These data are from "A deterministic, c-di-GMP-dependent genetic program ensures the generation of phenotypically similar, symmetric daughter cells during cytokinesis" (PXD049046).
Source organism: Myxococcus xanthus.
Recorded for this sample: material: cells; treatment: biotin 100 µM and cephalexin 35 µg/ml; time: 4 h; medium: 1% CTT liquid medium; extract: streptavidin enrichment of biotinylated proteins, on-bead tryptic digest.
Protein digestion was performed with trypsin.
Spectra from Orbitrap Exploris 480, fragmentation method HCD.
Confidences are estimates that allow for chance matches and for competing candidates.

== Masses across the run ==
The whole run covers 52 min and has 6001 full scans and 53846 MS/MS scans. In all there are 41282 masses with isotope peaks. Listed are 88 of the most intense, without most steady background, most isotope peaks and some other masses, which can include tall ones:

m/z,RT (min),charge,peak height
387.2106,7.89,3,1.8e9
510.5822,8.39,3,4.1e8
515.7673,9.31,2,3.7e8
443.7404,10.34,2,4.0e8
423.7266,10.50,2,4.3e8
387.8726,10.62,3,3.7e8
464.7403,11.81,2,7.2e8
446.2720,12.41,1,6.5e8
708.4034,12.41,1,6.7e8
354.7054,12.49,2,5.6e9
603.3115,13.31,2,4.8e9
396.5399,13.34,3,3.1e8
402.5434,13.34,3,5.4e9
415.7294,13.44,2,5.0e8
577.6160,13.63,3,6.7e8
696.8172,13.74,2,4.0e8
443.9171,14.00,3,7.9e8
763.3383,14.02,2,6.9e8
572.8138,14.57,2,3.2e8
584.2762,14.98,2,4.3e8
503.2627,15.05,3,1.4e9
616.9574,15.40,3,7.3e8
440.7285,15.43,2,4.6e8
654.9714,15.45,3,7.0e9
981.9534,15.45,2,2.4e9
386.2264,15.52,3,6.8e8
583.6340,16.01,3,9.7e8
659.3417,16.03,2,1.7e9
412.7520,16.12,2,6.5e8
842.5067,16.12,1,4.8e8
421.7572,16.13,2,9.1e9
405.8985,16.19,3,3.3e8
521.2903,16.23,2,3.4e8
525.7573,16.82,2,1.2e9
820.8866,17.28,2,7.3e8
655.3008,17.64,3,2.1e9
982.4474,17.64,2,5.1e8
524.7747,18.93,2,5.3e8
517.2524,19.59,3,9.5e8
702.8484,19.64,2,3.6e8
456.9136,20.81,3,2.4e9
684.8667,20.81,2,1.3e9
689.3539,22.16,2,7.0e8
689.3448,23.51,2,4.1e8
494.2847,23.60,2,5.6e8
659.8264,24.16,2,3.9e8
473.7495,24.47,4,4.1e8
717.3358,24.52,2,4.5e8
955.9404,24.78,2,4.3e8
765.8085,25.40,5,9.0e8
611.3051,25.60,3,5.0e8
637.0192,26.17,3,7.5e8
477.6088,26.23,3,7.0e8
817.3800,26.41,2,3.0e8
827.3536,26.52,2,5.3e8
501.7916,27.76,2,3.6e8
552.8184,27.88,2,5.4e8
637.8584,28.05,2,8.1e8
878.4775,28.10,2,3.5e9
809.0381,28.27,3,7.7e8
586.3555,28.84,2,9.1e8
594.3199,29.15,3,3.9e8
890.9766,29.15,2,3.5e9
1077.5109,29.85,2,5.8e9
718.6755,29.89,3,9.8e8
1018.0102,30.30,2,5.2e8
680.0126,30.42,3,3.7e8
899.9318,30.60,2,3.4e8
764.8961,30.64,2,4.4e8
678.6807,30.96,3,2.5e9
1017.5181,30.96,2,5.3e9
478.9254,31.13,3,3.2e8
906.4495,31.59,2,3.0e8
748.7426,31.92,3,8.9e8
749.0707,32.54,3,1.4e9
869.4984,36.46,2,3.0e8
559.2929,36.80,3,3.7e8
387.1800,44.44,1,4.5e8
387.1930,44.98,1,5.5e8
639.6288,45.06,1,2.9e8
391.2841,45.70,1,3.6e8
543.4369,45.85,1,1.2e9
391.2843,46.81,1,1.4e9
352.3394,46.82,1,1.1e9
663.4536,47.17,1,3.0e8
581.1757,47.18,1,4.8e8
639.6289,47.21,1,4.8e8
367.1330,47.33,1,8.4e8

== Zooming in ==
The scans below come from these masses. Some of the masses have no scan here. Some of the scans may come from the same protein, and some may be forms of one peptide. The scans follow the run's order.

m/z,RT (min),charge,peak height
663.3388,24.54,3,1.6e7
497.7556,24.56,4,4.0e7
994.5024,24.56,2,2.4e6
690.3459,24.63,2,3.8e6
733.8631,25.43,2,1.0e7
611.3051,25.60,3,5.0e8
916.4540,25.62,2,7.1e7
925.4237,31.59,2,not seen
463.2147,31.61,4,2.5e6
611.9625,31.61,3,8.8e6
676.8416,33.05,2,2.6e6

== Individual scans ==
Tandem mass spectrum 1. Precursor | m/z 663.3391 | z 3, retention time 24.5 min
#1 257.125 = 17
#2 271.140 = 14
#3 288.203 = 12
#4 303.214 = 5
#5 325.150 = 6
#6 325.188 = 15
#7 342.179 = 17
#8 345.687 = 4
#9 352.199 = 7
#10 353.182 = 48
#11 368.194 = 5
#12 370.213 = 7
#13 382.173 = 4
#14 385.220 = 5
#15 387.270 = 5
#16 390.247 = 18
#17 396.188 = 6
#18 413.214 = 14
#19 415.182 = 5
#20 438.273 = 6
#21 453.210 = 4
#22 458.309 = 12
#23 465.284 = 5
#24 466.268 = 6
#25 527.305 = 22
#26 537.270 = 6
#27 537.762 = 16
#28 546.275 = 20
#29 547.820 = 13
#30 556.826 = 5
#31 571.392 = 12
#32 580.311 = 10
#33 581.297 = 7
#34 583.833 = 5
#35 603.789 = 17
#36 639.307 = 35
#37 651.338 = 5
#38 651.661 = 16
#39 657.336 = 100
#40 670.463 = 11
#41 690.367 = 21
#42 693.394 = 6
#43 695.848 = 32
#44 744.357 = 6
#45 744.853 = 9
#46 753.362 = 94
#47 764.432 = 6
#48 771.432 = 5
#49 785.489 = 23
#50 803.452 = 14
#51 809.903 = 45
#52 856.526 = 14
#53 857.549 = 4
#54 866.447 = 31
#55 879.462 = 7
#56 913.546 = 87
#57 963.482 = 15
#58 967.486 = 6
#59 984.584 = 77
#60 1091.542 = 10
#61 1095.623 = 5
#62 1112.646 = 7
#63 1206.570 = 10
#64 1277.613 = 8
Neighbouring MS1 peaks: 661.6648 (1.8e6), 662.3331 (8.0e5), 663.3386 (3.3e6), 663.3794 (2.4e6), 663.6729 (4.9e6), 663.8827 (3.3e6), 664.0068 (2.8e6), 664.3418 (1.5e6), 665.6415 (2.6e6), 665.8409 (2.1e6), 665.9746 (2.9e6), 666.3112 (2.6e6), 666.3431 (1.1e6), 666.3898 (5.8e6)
Candidate peptides: {"QQLIDLADQC(+57.02)LYHSKR": "99%"}
Protein: diguanylate cyclase (MXAN_3705, Q1D632)
Fragment ions:
#1 257.125 = 17 = b2
#2 271.140 = 14 = unassigned
#3 288.203 = 12 = unassigned
#4 303.214 = 5 = y2
#5 325.150 = 6 = unassigned
#6 325.188 = 15 = unassigned
#7 342.179 = 17 = unassigned
#8 345.687 = 4 = y5++
#9 352.199 = 7 = b3-H2O
#10 353.182 = 48 = b3-NH3
#11 368.194 = 5 = unassigned
#12 370.213 = 7 = b3
#13 382.173 = 4 = unassigned
#14 385.220 = 5 = unassigned
#15 387.270 = 5 = unassigned
#16 390.247 = 18 = y3
#17 396.188 = 6 = unassigned
#18 413.214 = 14 = unassigned
#19 415.182 = 5 = internal DLAD
#20 438.273 = 6 = unassigned
#21 453.210 = 4 = unassigned
#22 458.309 = 12 = unassigned
#23 465.284 = 5 = b4-H2O
#24 466.268 = 6 = b4-NH3
#25 527.305 = 22 = y4
#26 537.270 = 6 = y8-H2O++
#27 537.762 = 16 = y8-NH3++
#28 546.275 = 20 = y8++
#29 547.820 = 13 = unassigned
#30 556.826 = 5 = unassigned
#31 571.392 = 12 = unassigned
#32 580.311 = 10 = b5-H2O
#33 581.297 = 7 = b5-NH3
#34 583.833 = 5 = unassigned
#35 603.789 = 17 = y9++
#36 639.307 = 35 = y10++
#37 651.338 = 5 = unassigned
#38 651.661 = 16 = unassigned
#39 657.336 = 100 = parent-H2O+++
#40 670.463 = 11 = unassigned
#41 690.367 = 21 = y5
#42 693.394 = 6 = b6-H2O
#43 695.848 = 32 = y11++
#44 744.357 = 6 = y12-H2O++
#45 744.853 = 9 = y12-NH3++
#46 753.362 = 94 = y12++
#47 764.432 = 6 = b7-H2O
#48 771.432 = 5 = unassigned
#49 785.489 = 23 = unassigned
#50 803.452 = 14 = y6
#51 809.903 = 45 = y13++
#52 856.526 = 14 = unassigned
#53 857.549 = 4 = unassigned
#54 866.447 = 31 = y14++
#55 879.462 = 7 = b8-H2O
#56 913.546 = 87 = unassigned
#57 963.482 = 15 = y7
#58 967.486 = 6 = unassigned
#59 984.584 = 77 = unassigned
#60 1091.542 = 10 = y8
#61 1095.623 = 5 = unassigned
#62 1112.646 = 7 = unassigned
#63 1206.570 = 10 = y9
#64 1277.613 = 8 = y10
Looks chimeric with: AAAQAGADVIAVIR/2 at m/z 663.38, with 288.203: y2; 342.179: b4; 387.270: y3; 413.214: b5; 458.309: y4; 571.392: y5; 670.463: y6; 785.489: y7; 856.526: y8; 913.546: y9; 984.584: y10; 1112.646: y11

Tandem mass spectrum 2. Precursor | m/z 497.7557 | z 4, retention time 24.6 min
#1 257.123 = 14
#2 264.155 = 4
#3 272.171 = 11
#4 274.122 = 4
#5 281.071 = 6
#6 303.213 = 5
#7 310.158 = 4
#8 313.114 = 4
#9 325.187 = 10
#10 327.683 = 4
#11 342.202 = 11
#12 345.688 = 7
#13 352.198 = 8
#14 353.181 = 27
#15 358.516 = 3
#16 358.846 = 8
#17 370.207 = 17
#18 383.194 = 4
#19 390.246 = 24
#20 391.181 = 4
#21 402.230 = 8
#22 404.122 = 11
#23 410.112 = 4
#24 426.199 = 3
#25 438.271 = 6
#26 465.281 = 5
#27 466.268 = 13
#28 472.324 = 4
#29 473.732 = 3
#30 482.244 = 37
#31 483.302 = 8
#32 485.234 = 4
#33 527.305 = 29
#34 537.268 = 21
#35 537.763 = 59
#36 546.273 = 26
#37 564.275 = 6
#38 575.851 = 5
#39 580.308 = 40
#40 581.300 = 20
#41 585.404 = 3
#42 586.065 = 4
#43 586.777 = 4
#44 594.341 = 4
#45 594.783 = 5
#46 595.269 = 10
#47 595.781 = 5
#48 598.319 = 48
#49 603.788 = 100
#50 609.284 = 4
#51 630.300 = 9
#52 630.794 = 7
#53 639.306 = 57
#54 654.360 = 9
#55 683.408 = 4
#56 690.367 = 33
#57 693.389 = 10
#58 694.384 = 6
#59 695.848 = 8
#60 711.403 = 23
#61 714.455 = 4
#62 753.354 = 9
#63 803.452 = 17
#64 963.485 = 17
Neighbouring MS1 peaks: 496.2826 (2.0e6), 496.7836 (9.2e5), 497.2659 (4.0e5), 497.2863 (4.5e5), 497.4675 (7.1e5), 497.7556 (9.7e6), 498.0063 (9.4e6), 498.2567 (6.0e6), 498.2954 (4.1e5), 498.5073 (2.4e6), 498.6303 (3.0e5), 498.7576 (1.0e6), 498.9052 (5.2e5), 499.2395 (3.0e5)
Same neutral mass as scan 1, in a different charge state and at about the same time. Shared peaks include scan 1's y5++, y6, y7, y8++, y9++, y10++, y11++ and y12++.
Candidate peptides: {"QQLIDLADQC(+57.02)LYHSKR": "99%"}
Protein: diguanylate cyclase (MXAN_3705, Q1D632)
Fragment ions:
#1 257.123 = 14 = b2
#2 264.155 = 4 = y4++
#3 272.171 = 11 = unassigned
#4 274.122 = 4 = internal C(+57.02)L
#5 281.071 = 6 = unassigned
#6 303.213 = 5 = y2
#7 310.158 = 4 = unassigned
#8 313.114 = 4 = unassigned
#9 325.187 = 10 = unassigned
#10 327.683 = 4 = unassigned
#11 342.202 = 11 = internal LID
#12 345.688 = 7 = y5++
#13 352.198 = 8 = b3-H2O
#14 353.181 = 27 = b3-NH3
#15 358.516 = 3 = unassigned
#16 358.846 = 8 = unassigned
#17 370.207 = 17 = b3
#18 383.194 = 4 = unassigned
#19 390.246 = 24 = y3
#20 391.181 = 4 = unassigned
#21 402.230 = 8 = y6++
#22 404.122 = 11 = internal DQC(+57.02)
#23 410.112 = 4 = unassigned
#24 426.199 = 3 = unassigned
#25 438.271 = 6 = unassigned
#26 465.281 = 5 = b4-H2O
#27 466.268 = 13 = b4-NH3
#28 472.324 = 4 = unassigned
#29 473.732 = 3 = y7-NH3++
#30 482.244 = 37 = y7++
#31 483.302 = 8 = unassigned
#32 485.234 = 4 = unassigned
#33 527.305 = 29 = y4
#34 537.268 = 21 = y8-H2O++
#35 537.763 = 59 = y8-NH3++
#36 546.273 = 26 = y8++
#37 564.275 = 6 = unassigned
#38 575.851 = 5 = unassigned
#39 580.308 = 40 = b5-H2O
#40 581.300 = 20 = unassigned
#41 585.404 = 3 = unassigned
#42 586.065 = 4 = unassigned
#43 586.777 = 4 = unassigned
#44 594.341 = 4 = unassigned
#45 594.783 = 5 = y9-H2O++
#46 595.269 = 10 = y9-NH3++
#47 595.781 = 5 = unassigned
#48 598.319 = 48 = b5
#49 603.788 = 100 = y9++
#50 609.284 = 4 = unassigned
#51 630.300 = 9 = y10-H2O++
#52 630.794 = 7 = y10-NH3++
#53 639.306 = 57 = y10++
#54 654.360 = 9 = unassigned
#55 683.408 = 4 = a6
#56 690.367 = 33 = y5
#57 693.389 = 10 = b6-H2O
#58 694.384 = 6 = unassigned
#59 695.848 = 8 = y11++
#60 711.403 = 23 = b6
#61 714.455 = 4 = unassigned
#62 753.354 = 9 = y12++
#63 803.452 = 17 = y6
#64 963.485 = 17 = y7

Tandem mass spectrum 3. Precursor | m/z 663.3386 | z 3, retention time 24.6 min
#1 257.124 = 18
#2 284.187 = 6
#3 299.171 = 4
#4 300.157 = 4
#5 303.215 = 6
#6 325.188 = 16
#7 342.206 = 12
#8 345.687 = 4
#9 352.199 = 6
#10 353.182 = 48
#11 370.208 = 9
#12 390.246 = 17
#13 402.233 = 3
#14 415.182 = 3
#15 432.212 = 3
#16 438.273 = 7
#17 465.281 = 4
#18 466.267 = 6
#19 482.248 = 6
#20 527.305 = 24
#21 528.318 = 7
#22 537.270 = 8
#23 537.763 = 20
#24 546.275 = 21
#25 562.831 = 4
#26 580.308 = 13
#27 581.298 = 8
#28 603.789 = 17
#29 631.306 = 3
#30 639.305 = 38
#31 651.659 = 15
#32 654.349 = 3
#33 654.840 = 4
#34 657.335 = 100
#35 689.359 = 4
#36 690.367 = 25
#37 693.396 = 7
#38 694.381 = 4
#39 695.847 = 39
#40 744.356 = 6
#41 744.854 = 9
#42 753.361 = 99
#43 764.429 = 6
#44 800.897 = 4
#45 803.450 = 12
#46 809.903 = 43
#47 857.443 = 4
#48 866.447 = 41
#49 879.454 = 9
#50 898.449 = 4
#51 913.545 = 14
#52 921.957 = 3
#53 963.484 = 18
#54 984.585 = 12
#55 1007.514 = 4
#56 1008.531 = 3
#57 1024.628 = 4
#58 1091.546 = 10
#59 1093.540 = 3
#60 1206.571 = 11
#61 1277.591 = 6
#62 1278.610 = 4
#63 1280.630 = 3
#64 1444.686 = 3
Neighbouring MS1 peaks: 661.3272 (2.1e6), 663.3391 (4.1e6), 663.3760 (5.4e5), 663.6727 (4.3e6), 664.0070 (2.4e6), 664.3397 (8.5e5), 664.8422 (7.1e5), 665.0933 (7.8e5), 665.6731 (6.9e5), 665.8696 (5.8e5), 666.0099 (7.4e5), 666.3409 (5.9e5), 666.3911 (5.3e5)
Same neutral mass as scan 2, in a different charge state and at about the same time. The peaks in common include scan 2's y6++, y7, y7++, y8++, y9++, y10++, y11++ and y12++.
Candidate peptides: {"QQLIDLADQC(+57.02)LYHSKR": "99%"}
Protein: diguanylate cyclase (MXAN_3705, Q1D632)
Fragment ions:
#1 257.124 = 18 = b2
#2 284.187 = 6 = unassigned
#3 299.171 = 4 = unassigned
#4 300.157 = 4 = internal DLA
#5 303.215 = 6 = y2
#6 325.188 = 16 = unassigned
#7 342.206 = 12 = unassigned
#8 345.687 = 4 = y5++
#9 352.199 = 6 = b3-H2O
#10 353.182 = 48 = b3-NH3
#11 370.208 = 9 = b3
#12 390.246 = 17 = y3
#13 402.233 = 3 = y6++
#14 415.182 = 3 = internal DLAD
#15 432.212 = 3 = unassigned
#16 438.273 = 7 = unassigned
#17 465.281 = 4 = b4-H2O
#18 466.267 = 6 = b4-NH3
#19 482.248 = 6 = y7++
#20 527.305 = 24 = y4
#21 528.318 = 7 = unassigned
#22 537.270 = 8 = y8-H2O++
#23 537.763 = 20 = y8-NH3++
#24 546.275 = 21 = y8++
#25 562.831 = 4 = unassigned
#26 580.308 = 13 = b5-H2O
#27 581.298 = 8 = b5-NH3
#28 603.789 = 17 = y9++
#29 631.306 = 3 = unassigned
#30 639.305 = 38 = y10++
#31 651.659 = 15 = unassigned
#32 654.349 = 3 = unassigned
#33 654.840 = 4 = unassigned
#34 657.335 = 100 = parent-H2O+++
#35 689.359 = 4 = unassigned
#36 690.367 = 25 = y5
#37 693.396 = 7 = b6-H2O
#38 694.381 = 4 = b6-NH3
#39 695.847 = 39 = y11++
#40 744.356 = 6 = y12-H2O++
#41 744.854 = 9 = y12-NH3++
#42 753.361 = 99 = y12++
#43 764.429 = 6 = b7-H2O
#44 800.897 = 4 = y13-H2O++
#45 803.450 = 12 = y6
#46 809.903 = 43 = y13++
#47 857.443 = 4 = y14-H2O++
#48 866.447 = 41 = y14++
#49 879.454 = 9 = b8-H2O
#50 898.449 = 4 = b15-H2O++
#51 913.545 = 14 = unassigned
#52 921.957 = 3 = y15-NH3++
#53 963.484 = 18 = y7
#54 984.585 = 12 = unassigned
#55 1007.514 = 4 = b9-H2O
#56 1008.531 = 3 = unassigned
#57 1024.628 = 4 = unassigned
#58 1091.546 = 10 = y8
#59 1093.540 = 3 = unassigned
#60 1206.571 = 11 = y9
#61 1277.591 = 6 = y10
#62 1278.610 = 4 = unassigned
#63 1280.630 = 3 = b11-H2O
#64 1444.686 = 3 = b12-NH3

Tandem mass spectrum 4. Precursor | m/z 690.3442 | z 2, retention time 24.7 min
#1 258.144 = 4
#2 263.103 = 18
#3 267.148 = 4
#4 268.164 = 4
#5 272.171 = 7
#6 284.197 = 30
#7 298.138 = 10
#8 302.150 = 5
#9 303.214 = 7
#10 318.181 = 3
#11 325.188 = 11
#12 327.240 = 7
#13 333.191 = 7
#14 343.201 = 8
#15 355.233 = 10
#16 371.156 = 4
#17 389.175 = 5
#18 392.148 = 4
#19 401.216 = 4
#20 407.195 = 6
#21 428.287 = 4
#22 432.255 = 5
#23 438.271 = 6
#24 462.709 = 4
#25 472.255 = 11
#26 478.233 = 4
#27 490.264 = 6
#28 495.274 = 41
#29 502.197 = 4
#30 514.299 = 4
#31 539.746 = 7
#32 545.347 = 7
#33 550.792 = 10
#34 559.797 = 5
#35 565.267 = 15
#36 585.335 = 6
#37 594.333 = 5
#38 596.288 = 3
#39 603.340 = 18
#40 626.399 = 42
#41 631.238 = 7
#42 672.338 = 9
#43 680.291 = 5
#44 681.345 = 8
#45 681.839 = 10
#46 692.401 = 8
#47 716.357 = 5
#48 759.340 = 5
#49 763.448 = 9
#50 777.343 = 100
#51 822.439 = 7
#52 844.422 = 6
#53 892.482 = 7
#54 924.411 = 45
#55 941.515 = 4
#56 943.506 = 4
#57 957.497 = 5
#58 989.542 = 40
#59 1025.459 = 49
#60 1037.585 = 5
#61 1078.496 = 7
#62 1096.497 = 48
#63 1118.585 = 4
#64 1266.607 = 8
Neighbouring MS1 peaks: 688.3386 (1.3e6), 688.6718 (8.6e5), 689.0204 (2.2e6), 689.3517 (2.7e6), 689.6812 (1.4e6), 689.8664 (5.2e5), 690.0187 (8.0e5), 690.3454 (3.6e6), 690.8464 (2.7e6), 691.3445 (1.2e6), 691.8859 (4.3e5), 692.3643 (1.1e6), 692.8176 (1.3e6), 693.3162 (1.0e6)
Candidate peptides: {"LGIATFPDSAMEK": "99%"}
Protein: diguanylate cyclase (MXAN_3705, Q1D632)
Fragment ions:
#1 258.144 = 4 = y2-H2O
#2 263.103 = 18 = unassigned
#3 267.148 = 4 = unassigned
#4 268.164 = 4 = unassigned
#5 272.171 = 7 = unassigned
#6 284.197 = 30 = b3
#7 298.138 = 10 = unassigned
#8 302.150 = 5 = unassigned
#9 303.214 = 7 = unassigned
#10 318.181 = 3 = unassigned
#11 325.188 = 11 = unassigned
#12 327.240 = 7 = a4
#13 333.191 = 7 = unassigned
#14 343.201 = 8 = unassigned
#15 355.233 = 10 = b4
#16 371.156 = 4 = internal PDSA
#17 389.175 = 5 = y7++
#18 392.148 = 4 = unassigned
#19 401.216 = 4 = unassigned
#20 407.195 = 6 = y3
#21 428.287 = 4 = unassigned
#22 432.255 = 5 = unassigned
#23 438.271 = 6 = b5-H2O
#24 462.709 = 4 = y8++
#25 472.255 = 11 = unassigned
#26 478.233 = 4 = y4
#27 490.264 = 6 = unassigned
#28 495.274 = 41 = unassigned
#29 502.197 = 4 = internal PDSAM
#30 514.299 = 4 = unassigned
#31 539.746 = 7 = y10-H2O++
#32 545.347 = 7 = unassigned
#33 550.792 = 10 = unassigned
#34 559.797 = 5 = unassigned
#35 565.267 = 15 = y5
#36 585.335 = 6 = b6-H2O
#37 594.333 = 5 = unassigned
#38 596.288 = 3 = y11-H2O++
#39 603.340 = 18 = unassigned
#40 626.399 = 42 = unassigned
#41 631.238 = 7 = internal PDSAME
#42 672.338 = 9 = unassigned
#43 680.291 = 5 = y6
#44 681.345 = 8 = parent-H2O++
#45 681.839 = 10 = parent-NH3++
#46 692.401 = 8 = unassigned
#47 716.357 = 5 = unassigned
#48 759.340 = 5 = y7-H2O
#49 763.448 = 9 = unassigned
#50 777.343 = 100 = y7
#51 822.439 = 7 = unassigned
#52 844.422 = 6 = unassigned
#53 892.482 = 7 = unassigned
#54 924.411 = 45 = y8
#55 941.515 = 4 = unassigned
#56 943.506 = 4 = unassigned
#57 957.497 = 5 = unassigned
#58 989.542 = 40 = unassigned
#59 1025.459 = 49 = y9
#60 1037.585 = 5 = unassigned
#61 1078.496 = 7 = y10-H2O
#62 1096.497 = 48 = y10
#63 1118.585 = 4 = unassigned
#64 1266.607 = 8 = y12

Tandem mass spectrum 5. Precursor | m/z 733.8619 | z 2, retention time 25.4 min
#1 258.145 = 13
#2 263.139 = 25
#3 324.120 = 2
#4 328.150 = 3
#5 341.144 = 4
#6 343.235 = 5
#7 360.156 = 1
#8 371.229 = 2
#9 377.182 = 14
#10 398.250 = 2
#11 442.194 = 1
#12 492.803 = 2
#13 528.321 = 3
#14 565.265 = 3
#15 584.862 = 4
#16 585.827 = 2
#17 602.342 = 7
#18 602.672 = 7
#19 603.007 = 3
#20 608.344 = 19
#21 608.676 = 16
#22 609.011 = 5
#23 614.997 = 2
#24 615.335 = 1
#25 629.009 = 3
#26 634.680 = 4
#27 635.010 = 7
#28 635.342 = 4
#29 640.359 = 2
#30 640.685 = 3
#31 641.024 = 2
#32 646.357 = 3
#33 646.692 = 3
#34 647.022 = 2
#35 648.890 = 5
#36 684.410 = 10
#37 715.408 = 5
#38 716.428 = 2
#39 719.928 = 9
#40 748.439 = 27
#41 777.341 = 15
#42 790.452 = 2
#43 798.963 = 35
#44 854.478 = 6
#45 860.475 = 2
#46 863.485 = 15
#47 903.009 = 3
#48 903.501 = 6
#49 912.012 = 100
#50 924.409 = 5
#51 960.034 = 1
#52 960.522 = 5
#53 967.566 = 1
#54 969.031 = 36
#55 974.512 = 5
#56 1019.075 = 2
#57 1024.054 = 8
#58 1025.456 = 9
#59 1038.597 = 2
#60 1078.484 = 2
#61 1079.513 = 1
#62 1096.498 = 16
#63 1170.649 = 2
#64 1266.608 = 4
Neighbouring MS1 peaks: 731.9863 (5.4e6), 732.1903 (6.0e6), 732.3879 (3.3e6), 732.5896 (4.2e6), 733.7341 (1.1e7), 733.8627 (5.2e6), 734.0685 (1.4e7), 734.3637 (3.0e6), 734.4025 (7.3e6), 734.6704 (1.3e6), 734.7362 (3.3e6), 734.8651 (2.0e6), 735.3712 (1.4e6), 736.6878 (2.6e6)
Relative to scan 4, this peptide measures about 87.04 Da heavier. Shared peaks include scan 4's y5, y7, y8, y9, y10 and y12. Shifted by that mass: that scan's b3 to 371.229 (b4 here).
Candidate peptides: {"SLGIATFPDSAMEK": "90%"}
Protein: diguanylate cyclase (MXAN_3705, Q1D632)
Fragment ions:
#1 258.145 = 13 = b3
#2 263.139 = 25 = unassigned
#3 324.120 = 2 = unassigned
#4 328.150 = 3 = unassigned
#5 341.144 = 4 = unassigned
#6 343.235 = 5 = a4
#7 360.156 = 1 = unassigned
#8 371.229 = 2 = b4
#9 377.182 = 14 = unassigned
#10 398.250 = 2 = unassigned
#11 442.194 = 1 = unassigned
#12 492.803 = 2 = unassigned
#13 528.321 = 3 = unassigned
#14 565.265 = 3 = y5
#15 584.862 = 4 = unassigned
#16 585.827 = 2 = unassigned
#17 602.342 = 7 = unassigned
#18 602.672 = 7 = unassigned
#19 603.007 = 3 = unassigned
#20 608.344 = 19 = unassigned
#21 608.676 = 16 = unassigned
#22 609.011 = 5 = unassigned
#23 614.997 = 2 = unassigned
#24 615.335 = 1 = unassigned
#25 629.009 = 3 = unassigned
#26 634.680 = 4 = unassigned
#27 635.010 = 7 = unassigned
#28 635.342 = 4 = unassigned
#29 640.359 = 2 = unassigned
#30 640.685 = 3 = unassigned
#31 641.024 = 2 = unassigned
#32 646.357 = 3 = unassigned
#33 646.692 = 3 = unassigned
#34 647.022 = 2 = unassigned
#35 648.890 = 5 = unassigned
#36 684.410 = 10 = unassigned
#37 715.408 = 5 = unassigned
#38 716.428 = 2 = unassigned
#39 719.928 = 9 = unassigned
#40 748.439 = 27 = unassigned
#41 777.341 = 15 = y7
#42 790.452 = 2 = unassigned
#43 798.963 = 35 = unassigned
#44 854.478 = 6 = unassigned
#45 860.475 = 2 = unassigned
#46 863.485 = 15 = unassigned
#47 903.009 = 3 = unassigned
#48 903.501 = 6 = unassigned
#49 912.012 = 100 = unassigned
#50 924.409 = 5 = y8
#51 960.034 = 1 = unassigned
#52 960.522 = 5 = unassigned
#53 967.566 = 1 = unassigned
#54 969.031 = 36 = unassigned
#55 974.512 = 5 = unassigned
#56 1019.075 = 2 = unassigned
#57 1024.054 = 8 = unassigned
#58 1025.456 = 9 = y9
#59 1038.597 = 2 = unassigned
#60 1078.484 = 2 = y10-H2O
#61 1079.513 = 1 = unassigned
#62 1096.498 = 16 = y10
#63 1170.649 = 2 = unassigned
#64 1266.608 = 4 = y12

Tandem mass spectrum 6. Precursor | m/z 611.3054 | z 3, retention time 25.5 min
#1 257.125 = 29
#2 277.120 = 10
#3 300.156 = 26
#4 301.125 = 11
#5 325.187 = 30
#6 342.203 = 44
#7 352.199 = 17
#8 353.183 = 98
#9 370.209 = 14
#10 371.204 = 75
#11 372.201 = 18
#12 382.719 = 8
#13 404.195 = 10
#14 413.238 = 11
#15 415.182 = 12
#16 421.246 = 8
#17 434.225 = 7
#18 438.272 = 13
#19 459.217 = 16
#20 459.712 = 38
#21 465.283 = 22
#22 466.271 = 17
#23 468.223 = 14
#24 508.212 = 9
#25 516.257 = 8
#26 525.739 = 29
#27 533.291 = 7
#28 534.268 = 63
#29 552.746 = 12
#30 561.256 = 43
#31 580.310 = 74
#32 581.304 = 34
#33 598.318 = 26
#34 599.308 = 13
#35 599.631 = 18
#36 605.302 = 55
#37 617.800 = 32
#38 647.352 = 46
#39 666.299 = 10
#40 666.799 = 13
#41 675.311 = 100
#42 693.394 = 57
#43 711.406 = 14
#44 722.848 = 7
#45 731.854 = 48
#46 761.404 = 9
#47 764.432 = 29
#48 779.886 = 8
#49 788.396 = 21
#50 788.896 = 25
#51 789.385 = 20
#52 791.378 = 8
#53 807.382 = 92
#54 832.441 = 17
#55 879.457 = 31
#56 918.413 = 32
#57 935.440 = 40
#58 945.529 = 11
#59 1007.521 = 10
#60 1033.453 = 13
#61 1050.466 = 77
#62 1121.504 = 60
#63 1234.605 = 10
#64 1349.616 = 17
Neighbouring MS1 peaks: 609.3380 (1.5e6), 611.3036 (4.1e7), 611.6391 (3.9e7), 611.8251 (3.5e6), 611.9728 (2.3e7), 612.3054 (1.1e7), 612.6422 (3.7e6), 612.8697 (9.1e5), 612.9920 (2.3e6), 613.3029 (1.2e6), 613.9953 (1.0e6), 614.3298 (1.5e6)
Relative to scan 2, this peptide measures about 156.10 Da lighter. Recurring here: that scan's b2, b3, b5 and b6. Moved by the same mass, divided by the ion's charge: scan 2's y4 to 371.204 (y3 here), y5 to 534.268 (y4 here), y6 to 647.352 (y5 here), y7 to 807.382 (y6 here), y7++ to 404.195 (y6++ here).
Candidate peptides: {"QQLIDLADQC(+57.02)LYHSK": "99%"}
Protein: diguanylate cyclase (MXAN_3705, Q1D632)
Fragment ions:
#1 257.125 = 29 = b2
#2 277.120 = 10 = unassigned
#3 300.156 = 26 = internal DLA
#4 301.125 = 11 = unassigned
#5 325.187 = 30 = unassigned
#6 342.203 = 44 = internal LID
#7 352.199 = 17 = b3-H2O
#8 353.183 = 98 = b3-NH3
#9 370.209 = 14 = b3
#10 371.204 = 75 = y3
#11 372.201 = 18 = unassigned
#12 382.719 = 8 = unassigned
#13 404.195 = 10 = y6++
#14 413.238 = 11 = internal IDLA
#15 415.182 = 12 = internal DLAD
#16 421.246 = 8 = unassigned
#17 434.225 = 7 = unassigned
#18 438.272 = 13 = unassigned
#19 459.217 = 16 = y7-H2O++
#20 459.712 = 38 = y7-NH3++
#21 465.283 = 22 = b4-H2O
#22 466.271 = 17 = b4-NH3
#23 468.223 = 14 = y7++
#24 508.212 = 9 = unassigned
#25 516.257 = 8 = y4-H2O
#26 525.739 = 29 = y8++
#27 533.291 = 7 = unassigned
#28 534.268 = 63 = y4
#29 552.746 = 12 = y9-NH3++
#30 561.256 = 43 = y9++
#31 580.310 = 74 = b5-H2O
#32 581.304 = 34 = unassigned
#33 598.318 = 26 = b5
#34 599.308 = 13 = unassigned
#35 599.631 = 18 = unassigned
#36 605.302 = 55 = parent-H2O+++
#37 617.800 = 32 = y10++
#38 647.352 = 46 = y5
#39 666.299 = 10 = unassigned
#40 666.799 = 13 = y11-NH3++
#41 675.311 = 100 = y11++
#42 693.394 = 57 = b6-H2O
#43 711.406 = 14 = b6
#44 722.848 = 7 = y12-H2O++
#45 731.854 = 48 = y12++
#46 761.404 = 9 = unassigned
#47 764.432 = 29 = b7-H2O
#48 779.886 = 8 = y13-NH3++
#49 788.396 = 21 = y13++
#50 788.896 = 25 = y13++ isotope
#51 789.385 = 20 = unassigned
#52 791.378 = 8 = b13-NH3++
#53 807.382 = 92 = y6
#54 832.441 = 17 = unassigned
#55 879.457 = 31 = b8-H2O
#56 918.413 = 32 = y7-NH3
#57 935.440 = 40 = y7
#58 945.529 = 11 = unassigned
#59 1007.521 = 10 = b9-H2O
#60 1033.453 = 13 = unassigned
#61 1050.466 = 77 = y8
#62 1121.504 = 60 = y9
#63 1234.605 = 10 = unassigned
#64 1349.616 = 17 = y11

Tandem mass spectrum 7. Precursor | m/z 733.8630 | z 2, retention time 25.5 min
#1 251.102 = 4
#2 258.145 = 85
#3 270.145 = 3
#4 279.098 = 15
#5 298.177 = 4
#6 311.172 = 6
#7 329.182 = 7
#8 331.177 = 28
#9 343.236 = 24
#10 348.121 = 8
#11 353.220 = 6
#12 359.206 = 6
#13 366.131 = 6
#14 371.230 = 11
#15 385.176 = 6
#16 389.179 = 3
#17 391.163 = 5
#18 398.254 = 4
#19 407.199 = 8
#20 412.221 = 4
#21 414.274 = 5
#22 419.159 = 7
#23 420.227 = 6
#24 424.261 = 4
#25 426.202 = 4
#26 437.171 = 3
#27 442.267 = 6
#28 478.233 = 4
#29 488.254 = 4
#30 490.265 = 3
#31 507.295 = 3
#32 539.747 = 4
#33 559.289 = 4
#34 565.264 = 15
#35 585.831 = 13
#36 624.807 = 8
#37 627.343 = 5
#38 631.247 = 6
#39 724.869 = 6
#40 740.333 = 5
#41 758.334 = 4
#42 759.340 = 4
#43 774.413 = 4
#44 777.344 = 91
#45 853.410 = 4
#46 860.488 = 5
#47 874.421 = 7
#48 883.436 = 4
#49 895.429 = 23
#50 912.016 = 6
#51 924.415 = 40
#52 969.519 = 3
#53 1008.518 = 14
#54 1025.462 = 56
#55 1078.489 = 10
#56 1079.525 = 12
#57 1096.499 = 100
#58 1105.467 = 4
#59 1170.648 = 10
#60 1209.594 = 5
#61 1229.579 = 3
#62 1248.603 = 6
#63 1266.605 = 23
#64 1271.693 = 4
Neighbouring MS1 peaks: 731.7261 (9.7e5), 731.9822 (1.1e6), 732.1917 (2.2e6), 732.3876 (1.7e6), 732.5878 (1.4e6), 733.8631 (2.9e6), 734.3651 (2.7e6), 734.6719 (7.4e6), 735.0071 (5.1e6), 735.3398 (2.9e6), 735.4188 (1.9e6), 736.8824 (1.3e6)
Same precursor as scan 5 and at about the same time. The peaks in common include scan 5's b3, b4, y5, y7, y8, y9, y10 and y12.
Candidate peptides: {"SLGIATFPDSAMEK": "99%"}
Protein: diguanylate cyclase (MXAN_3705, Q1D632)
Fragment ions:
#1 251.102 = 4 = unassigned
#2 258.145 = 85 = b3
#3 270.145 = 3 = unassigned
#4 279.098 = 15 = unassigned
#5 298.177 = 4 = unassigned
#6 311.172 = 6 = unassigned
#7 329.182 = 7 = unassigned
#8 331.177 = 28 = unassigned
#9 343.236 = 24 = a4
#10 348.121 = 8 = unassigned
#11 353.220 = 6 = b4-H2O
#12 359.206 = 6 = unassigned
#13 366.131 = 6 = unassigned
#14 371.230 = 11 = b4
#15 385.176 = 6 = unassigned
#16 389.179 = 3 = y7++
#17 391.163 = 5 = unassigned
#18 398.254 = 4 = unassigned
#19 407.199 = 8 = y3
#20 412.221 = 4 = unassigned
#21 414.274 = 5 = a5
#22 419.159 = 7 = internal SAME
#23 420.227 = 6 = unassigned
#24 424.261 = 4 = b5-H2O
#25 426.202 = 4 = unassigned
#26 437.171 = 3 = unassigned
#27 442.267 = 6 = b5
#28 478.233 = 4 = y4
#29 488.254 = 4 = unassigned
#30 490.265 = 3 = unassigned
#31 507.295 = 3 = unassigned
#32 539.747 = 4 = y10-H2O++
#33 559.289 = 4 = unassigned
#34 565.264 = 15 = y5
#35 585.831 = 13 = unassigned
#36 624.807 = 8 = y12-H2O++
#37 627.343 = 5 = unassigned
#38 631.247 = 6 = unassigned
#39 724.869 = 6 = unassigned
#40 740.333 = 5 = unassigned
#41 758.334 = 4 = unassigned
#42 759.340 = 4 = y7-H2O
#43 774.413 = 4 = unassigned
#44 777.344 = 91 = y7
#45 853.410 = 4 = unassigned
#46 860.488 = 5 = unassigned
#47 874.421 = 7 = unassigned
#48 883.436 = 4 = unassigned
#49 895.429 = 23 = unassigned
#50 912.016 = 6 = unassigned
#51 924.415 = 40 = y8
#52 969.519 = 3 = unassigned
#53 1008.518 = 14 = unassigned
#54 1025.462 = 56 = y9
#55 1078.489 = 10 = y10-H2O
#56 1079.525 = 12 = unassigned
#57 1096.499 = 100 = y10
#58 1105.467 = 4 = unassigned
#59 1170.648 = 10 = unassigned
#60 1209.594 = 5 = y11
#61 1229.579 = 3 = unassigned
#62 1248.603 = 6 = y12-H2O
#63 1266.605 = 23 = y12
#64 1271.693 = 4 = unassigned

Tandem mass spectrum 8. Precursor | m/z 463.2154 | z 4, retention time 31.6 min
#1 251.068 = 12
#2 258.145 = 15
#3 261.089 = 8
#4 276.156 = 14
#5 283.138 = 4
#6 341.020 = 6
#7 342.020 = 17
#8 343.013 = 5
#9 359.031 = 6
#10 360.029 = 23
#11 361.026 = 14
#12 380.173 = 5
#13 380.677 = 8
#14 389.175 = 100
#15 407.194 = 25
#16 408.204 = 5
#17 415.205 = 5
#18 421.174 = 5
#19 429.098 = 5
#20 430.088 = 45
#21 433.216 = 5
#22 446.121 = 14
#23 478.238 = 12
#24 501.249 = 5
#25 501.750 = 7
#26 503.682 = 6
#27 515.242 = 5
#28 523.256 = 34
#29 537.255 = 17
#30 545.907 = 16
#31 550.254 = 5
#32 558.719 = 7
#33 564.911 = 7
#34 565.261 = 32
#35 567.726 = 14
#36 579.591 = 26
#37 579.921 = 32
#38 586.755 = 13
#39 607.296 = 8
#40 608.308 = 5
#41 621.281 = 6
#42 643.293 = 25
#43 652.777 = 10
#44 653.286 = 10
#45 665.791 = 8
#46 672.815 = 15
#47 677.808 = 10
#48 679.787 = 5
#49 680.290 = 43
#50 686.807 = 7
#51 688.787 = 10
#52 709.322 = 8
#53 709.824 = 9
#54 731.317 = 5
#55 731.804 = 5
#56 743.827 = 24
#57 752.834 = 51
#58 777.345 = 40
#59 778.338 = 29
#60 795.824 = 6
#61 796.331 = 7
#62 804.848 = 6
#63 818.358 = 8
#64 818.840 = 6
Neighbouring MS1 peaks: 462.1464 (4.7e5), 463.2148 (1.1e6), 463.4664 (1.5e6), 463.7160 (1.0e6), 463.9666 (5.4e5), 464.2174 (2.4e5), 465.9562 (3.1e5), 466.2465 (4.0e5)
Candidate peptides: no peptide assigned

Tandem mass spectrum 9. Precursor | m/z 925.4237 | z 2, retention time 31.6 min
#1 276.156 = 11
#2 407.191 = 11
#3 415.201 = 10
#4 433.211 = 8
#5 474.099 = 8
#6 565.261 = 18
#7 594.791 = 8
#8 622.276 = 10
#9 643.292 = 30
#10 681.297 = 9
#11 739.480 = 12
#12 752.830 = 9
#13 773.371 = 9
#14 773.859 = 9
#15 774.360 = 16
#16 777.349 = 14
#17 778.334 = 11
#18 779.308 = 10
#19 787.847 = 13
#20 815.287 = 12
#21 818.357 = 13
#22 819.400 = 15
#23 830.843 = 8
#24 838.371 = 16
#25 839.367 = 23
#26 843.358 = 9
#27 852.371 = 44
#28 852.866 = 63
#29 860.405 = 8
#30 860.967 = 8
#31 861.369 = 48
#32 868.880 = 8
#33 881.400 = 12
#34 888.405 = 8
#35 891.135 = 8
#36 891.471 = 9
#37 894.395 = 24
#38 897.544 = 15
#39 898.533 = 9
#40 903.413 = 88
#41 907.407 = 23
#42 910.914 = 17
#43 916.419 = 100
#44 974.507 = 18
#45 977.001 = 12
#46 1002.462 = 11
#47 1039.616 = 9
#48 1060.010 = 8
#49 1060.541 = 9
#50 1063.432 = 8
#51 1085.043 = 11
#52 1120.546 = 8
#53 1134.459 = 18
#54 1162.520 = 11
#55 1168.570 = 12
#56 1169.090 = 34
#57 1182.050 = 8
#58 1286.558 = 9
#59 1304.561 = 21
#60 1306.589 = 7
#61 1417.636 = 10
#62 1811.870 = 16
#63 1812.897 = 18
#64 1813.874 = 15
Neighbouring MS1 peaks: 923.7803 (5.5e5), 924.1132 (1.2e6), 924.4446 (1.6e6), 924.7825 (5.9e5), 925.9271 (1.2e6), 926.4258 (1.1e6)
Candidate peptides: {"ITMSLGIATFPDSAMEK plus a calcium ion in place of two protons (+37.947 Da), site not determined": "90%"}
Protein: diguanylate cyclase (MXAN_3705, Q1D632)
Fragment ions:
#1 276.156 = 11 = y2
#2 407.191 = 11 = y3
#3 415.201 = 10 = b4-H2O
#4 433.211 = 8 = b4
#5 474.099 = 8 = unassigned
#6 565.261 = 18 = y5
#7 594.791 = 8 = unassigned
#8 622.276 = 10 = unassigned
#9 643.292 = 30 = unassigned
#10 681.297 = 9 = unassigned
#11 739.480 = 12 = unassigned
#12 752.830 = 9 = y14++
#13 773.371 = 9 = unassigned
#14 773.859 = 9 = unassigned
#15 774.360 = 16 = unassigned
#16 777.349 = 14 = unassigned
#17 778.334 = 11 = unassigned
#18 779.308 = 10 = unassigned
#19 787.847 = 13 = unassigned
#20 815.287 = 12 = y7
#21 818.357 = 13 = y15++
#22 819.400 = 15 = unassigned
#23 830.843 = 8 = unassigned
#24 838.371 = 16 = unassigned
#25 839.367 = 23 = unassigned
#26 843.358 = 9 = unassigned
#27 852.371 = 44 = unassigned
#28 852.866 = 63 = unassigned
#29 860.405 = 8 = unassigned
#30 860.967 = 8 = unassigned
#31 861.369 = 48 = unassigned
#32 868.880 = 8 = y16++
#33 881.400 = 12 = unassigned
#34 888.405 = 8 = unassigned
#35 891.135 = 8 = unassigned
#36 891.471 = 9 = unassigned
#37 894.395 = 24 = unassigned
#38 897.544 = 15 = unassigned
#39 898.533 = 9 = unassigned
#40 903.413 = 88 = unassigned
#41 907.407 = 23 = unassigned
#42 910.914 = 17 = unassigned
#43 916.419 = 100 = parent-H2O++
#44 974.507 = 18 = unassigned
#45 977.001 = 12 = unassigned
#46 1002.462 = 11 = unassigned
#47 1039.616 = 9 = unassigned
#48 1060.010 = 8 = unassigned
#49 1060.541 = 9 = unassigned
#50 1063.432 = 8 = unassigned
#51 1085.043 = 11 = unassigned
#52 1120.546 = 8 = unassigned
#53 1134.459 = 18 = y10
#54 1162.520 = 11 = unassigned
#55 1168.570 = 12 = unassigned
#56 1169.090 = 34 = unassigned
#57 1182.050 = 8 = unassigned
#58 1286.558 = 9 = y12-H2O
#59 1304.561 = 21 = y12
#60 1306.589 = 7 = unassigned
#61 1417.636 = 10 = y13
#62 1811.870 = 16 = unassigned
#63 1812.897 = 18 = unassigned
#64 1813.874 = 15 = unassigned

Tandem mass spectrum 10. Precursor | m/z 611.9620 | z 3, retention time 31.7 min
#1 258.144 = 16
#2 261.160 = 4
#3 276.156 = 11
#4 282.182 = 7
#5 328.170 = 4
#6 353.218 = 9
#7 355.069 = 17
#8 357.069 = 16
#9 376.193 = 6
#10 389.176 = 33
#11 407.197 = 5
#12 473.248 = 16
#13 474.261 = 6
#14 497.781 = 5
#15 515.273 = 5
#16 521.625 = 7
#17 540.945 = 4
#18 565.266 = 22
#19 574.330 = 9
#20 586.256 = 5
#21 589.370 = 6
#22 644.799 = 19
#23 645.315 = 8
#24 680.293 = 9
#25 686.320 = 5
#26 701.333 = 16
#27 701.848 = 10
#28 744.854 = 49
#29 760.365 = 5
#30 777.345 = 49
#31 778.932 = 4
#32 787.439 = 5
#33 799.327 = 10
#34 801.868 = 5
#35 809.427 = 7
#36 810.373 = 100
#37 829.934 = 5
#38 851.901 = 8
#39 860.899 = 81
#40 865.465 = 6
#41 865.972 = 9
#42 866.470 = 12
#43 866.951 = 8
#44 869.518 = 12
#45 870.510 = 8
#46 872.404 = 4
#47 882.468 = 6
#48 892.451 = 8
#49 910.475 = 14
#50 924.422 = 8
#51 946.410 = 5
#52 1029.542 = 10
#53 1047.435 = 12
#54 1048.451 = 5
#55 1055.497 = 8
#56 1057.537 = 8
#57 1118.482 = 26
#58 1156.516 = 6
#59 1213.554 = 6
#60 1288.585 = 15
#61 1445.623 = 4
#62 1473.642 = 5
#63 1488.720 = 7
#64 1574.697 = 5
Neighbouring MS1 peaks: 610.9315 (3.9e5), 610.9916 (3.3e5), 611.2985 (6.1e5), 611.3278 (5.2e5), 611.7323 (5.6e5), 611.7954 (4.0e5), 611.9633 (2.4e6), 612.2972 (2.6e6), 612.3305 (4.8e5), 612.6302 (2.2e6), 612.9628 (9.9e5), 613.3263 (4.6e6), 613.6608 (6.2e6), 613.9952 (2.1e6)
Candidate peptides: none found

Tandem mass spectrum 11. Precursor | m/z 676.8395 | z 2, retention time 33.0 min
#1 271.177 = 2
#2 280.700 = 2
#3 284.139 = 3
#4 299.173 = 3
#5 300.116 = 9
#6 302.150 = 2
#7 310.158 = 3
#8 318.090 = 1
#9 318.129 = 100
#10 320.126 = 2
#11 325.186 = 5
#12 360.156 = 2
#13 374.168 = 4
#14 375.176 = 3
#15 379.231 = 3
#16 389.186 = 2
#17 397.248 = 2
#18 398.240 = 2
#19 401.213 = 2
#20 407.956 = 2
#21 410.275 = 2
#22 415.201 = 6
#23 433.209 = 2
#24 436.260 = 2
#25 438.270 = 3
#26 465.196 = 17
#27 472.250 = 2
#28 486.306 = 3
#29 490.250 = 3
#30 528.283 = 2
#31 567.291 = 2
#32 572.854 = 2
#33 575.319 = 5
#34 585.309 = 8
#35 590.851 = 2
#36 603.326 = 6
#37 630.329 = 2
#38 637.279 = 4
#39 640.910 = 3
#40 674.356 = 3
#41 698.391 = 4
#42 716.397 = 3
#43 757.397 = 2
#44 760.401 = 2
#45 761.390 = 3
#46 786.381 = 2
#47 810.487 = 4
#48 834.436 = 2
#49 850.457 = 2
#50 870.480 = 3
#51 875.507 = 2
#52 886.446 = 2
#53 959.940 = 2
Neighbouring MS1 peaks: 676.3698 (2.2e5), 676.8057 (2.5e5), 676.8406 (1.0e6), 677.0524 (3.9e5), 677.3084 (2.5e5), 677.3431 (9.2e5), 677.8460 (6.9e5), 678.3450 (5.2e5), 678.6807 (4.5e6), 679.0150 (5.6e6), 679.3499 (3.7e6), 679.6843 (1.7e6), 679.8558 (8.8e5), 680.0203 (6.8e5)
Candidate peptides: {"ITMSLGIATFPDS": "90%"}
Protein: diguanylate cyclase (MXAN_3705, Q1D632)
Fragment ions:
#1 271.177 = 2 = unassigned
#2 280.700 = 2 = unassigned
#3 284.139 = 3 = unassigned
#4 299.173 = 3 = unassigned
#5 300.116 = 9 = y3-H2O
#6 302.150 = 2 = unassigned
#7 310.158 = 3 = unassigned
#8 318.090 = 1 = unassigned
#9 318.129 = 100 = y3
#10 320.126 = 2 = internal TMS
#11 325.186 = 5 = unassigned
#12 360.156 = 2 = internal FPD
#13 374.168 = 4 = unassigned
#14 375.176 = 3 = unassigned
#15 379.231 = 3 = unassigned
#16 389.186 = 2 = internal MSLG
#17 397.248 = 2 = unassigned
#18 398.240 = 2 = unassigned
#19 401.213 = 2 = unassigned
#20 407.956 = 2 = unassigned
#21 410.275 = 2 = unassigned
#22 415.201 = 6 = b4-H2O
#23 433.209 = 2 = b4
#24 436.260 = 2 = unassigned
#25 438.270 = 3 = unassigned
#26 465.196 = 17 = y4
#27 472.250 = 2 = unassigned
#28 486.306 = 3 = unassigned
#29 490.250 = 3 = unassigned
#30 528.283 = 2 = b5-H2O
#31 567.291 = 2 = unassigned
#32 572.854 = 2 = unassigned
#33 575.319 = 5 = unassigned
#34 585.309 = 8 = b6-H2O
#35 590.851 = 2 = unassigned
#36 603.326 = 6 = unassigned
#37 630.329 = 2 = unassigned
#38 637.279 = 4 = y6
#39 640.910 = 3 = unassigned
#40 674.356 = 3 = unassigned
#41 698.391 = 4 = b7-H2O
#42 716.397 = 3 = b7
#43 757.397 = 2 = unassigned
#44 760.401 = 2 = unassigned
#45 761.390 = 3 = unassigned
#46 786.381 = 2 = unassigned
#47 810.487 = 4 = unassigned
#48 834.436 = 2 = unassigned
#49 850.457 = 2 = unassigned
#50 870.480 = 3 = unassigned
#51 875.507 = 2 = unassigned
#52 886.446 = 2 = unassigned
#53 959.940 = 2 = unassigned

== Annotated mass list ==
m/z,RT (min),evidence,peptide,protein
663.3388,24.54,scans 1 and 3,QQLIDLADQC(+57.02)LYHSKR,diguanylate cyclase (Q1D632)
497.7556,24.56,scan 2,QQLIDLADQC(+57.02)LYHSKR,diguanylate cyclase (Q1D632)
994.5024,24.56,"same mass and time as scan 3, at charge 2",QQLIDLADQC(+57.02)LYHSKR,diguanylate cyclase (Q1D632)
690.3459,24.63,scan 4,LGIATFPDSAMEK,diguanylate cyclase (Q1D632)
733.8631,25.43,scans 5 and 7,SLGIATFPDSAMEK,diguanylate cyclase (Q1D632)
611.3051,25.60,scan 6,QQLIDLADQC(+57.02)LYHSK,diguanylate cyclase (Q1D632)
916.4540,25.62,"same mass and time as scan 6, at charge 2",QQLIDLADQC(+57.02)LYHSK,diguanylate cyclase (Q1D632)
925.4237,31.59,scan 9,ITMSLGIATFPDSAMEK + a calcium ion in place of two protons (+37.947 Da) (site open),diguanylate cyclase (Q1D632)
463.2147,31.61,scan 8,not assigned,-
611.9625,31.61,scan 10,not assigned,-
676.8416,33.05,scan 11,ITMSLGIATFPDS,diguanylate cyclase (Q1D632)

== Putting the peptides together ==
- Scans 1, 2, 3, 4, 5, 6, 7, 9 and 11: 6 peptides of diguanylate cyclase (MXAN_3705, Q1D632). These scans cover residues 653-685 of its 710 residues.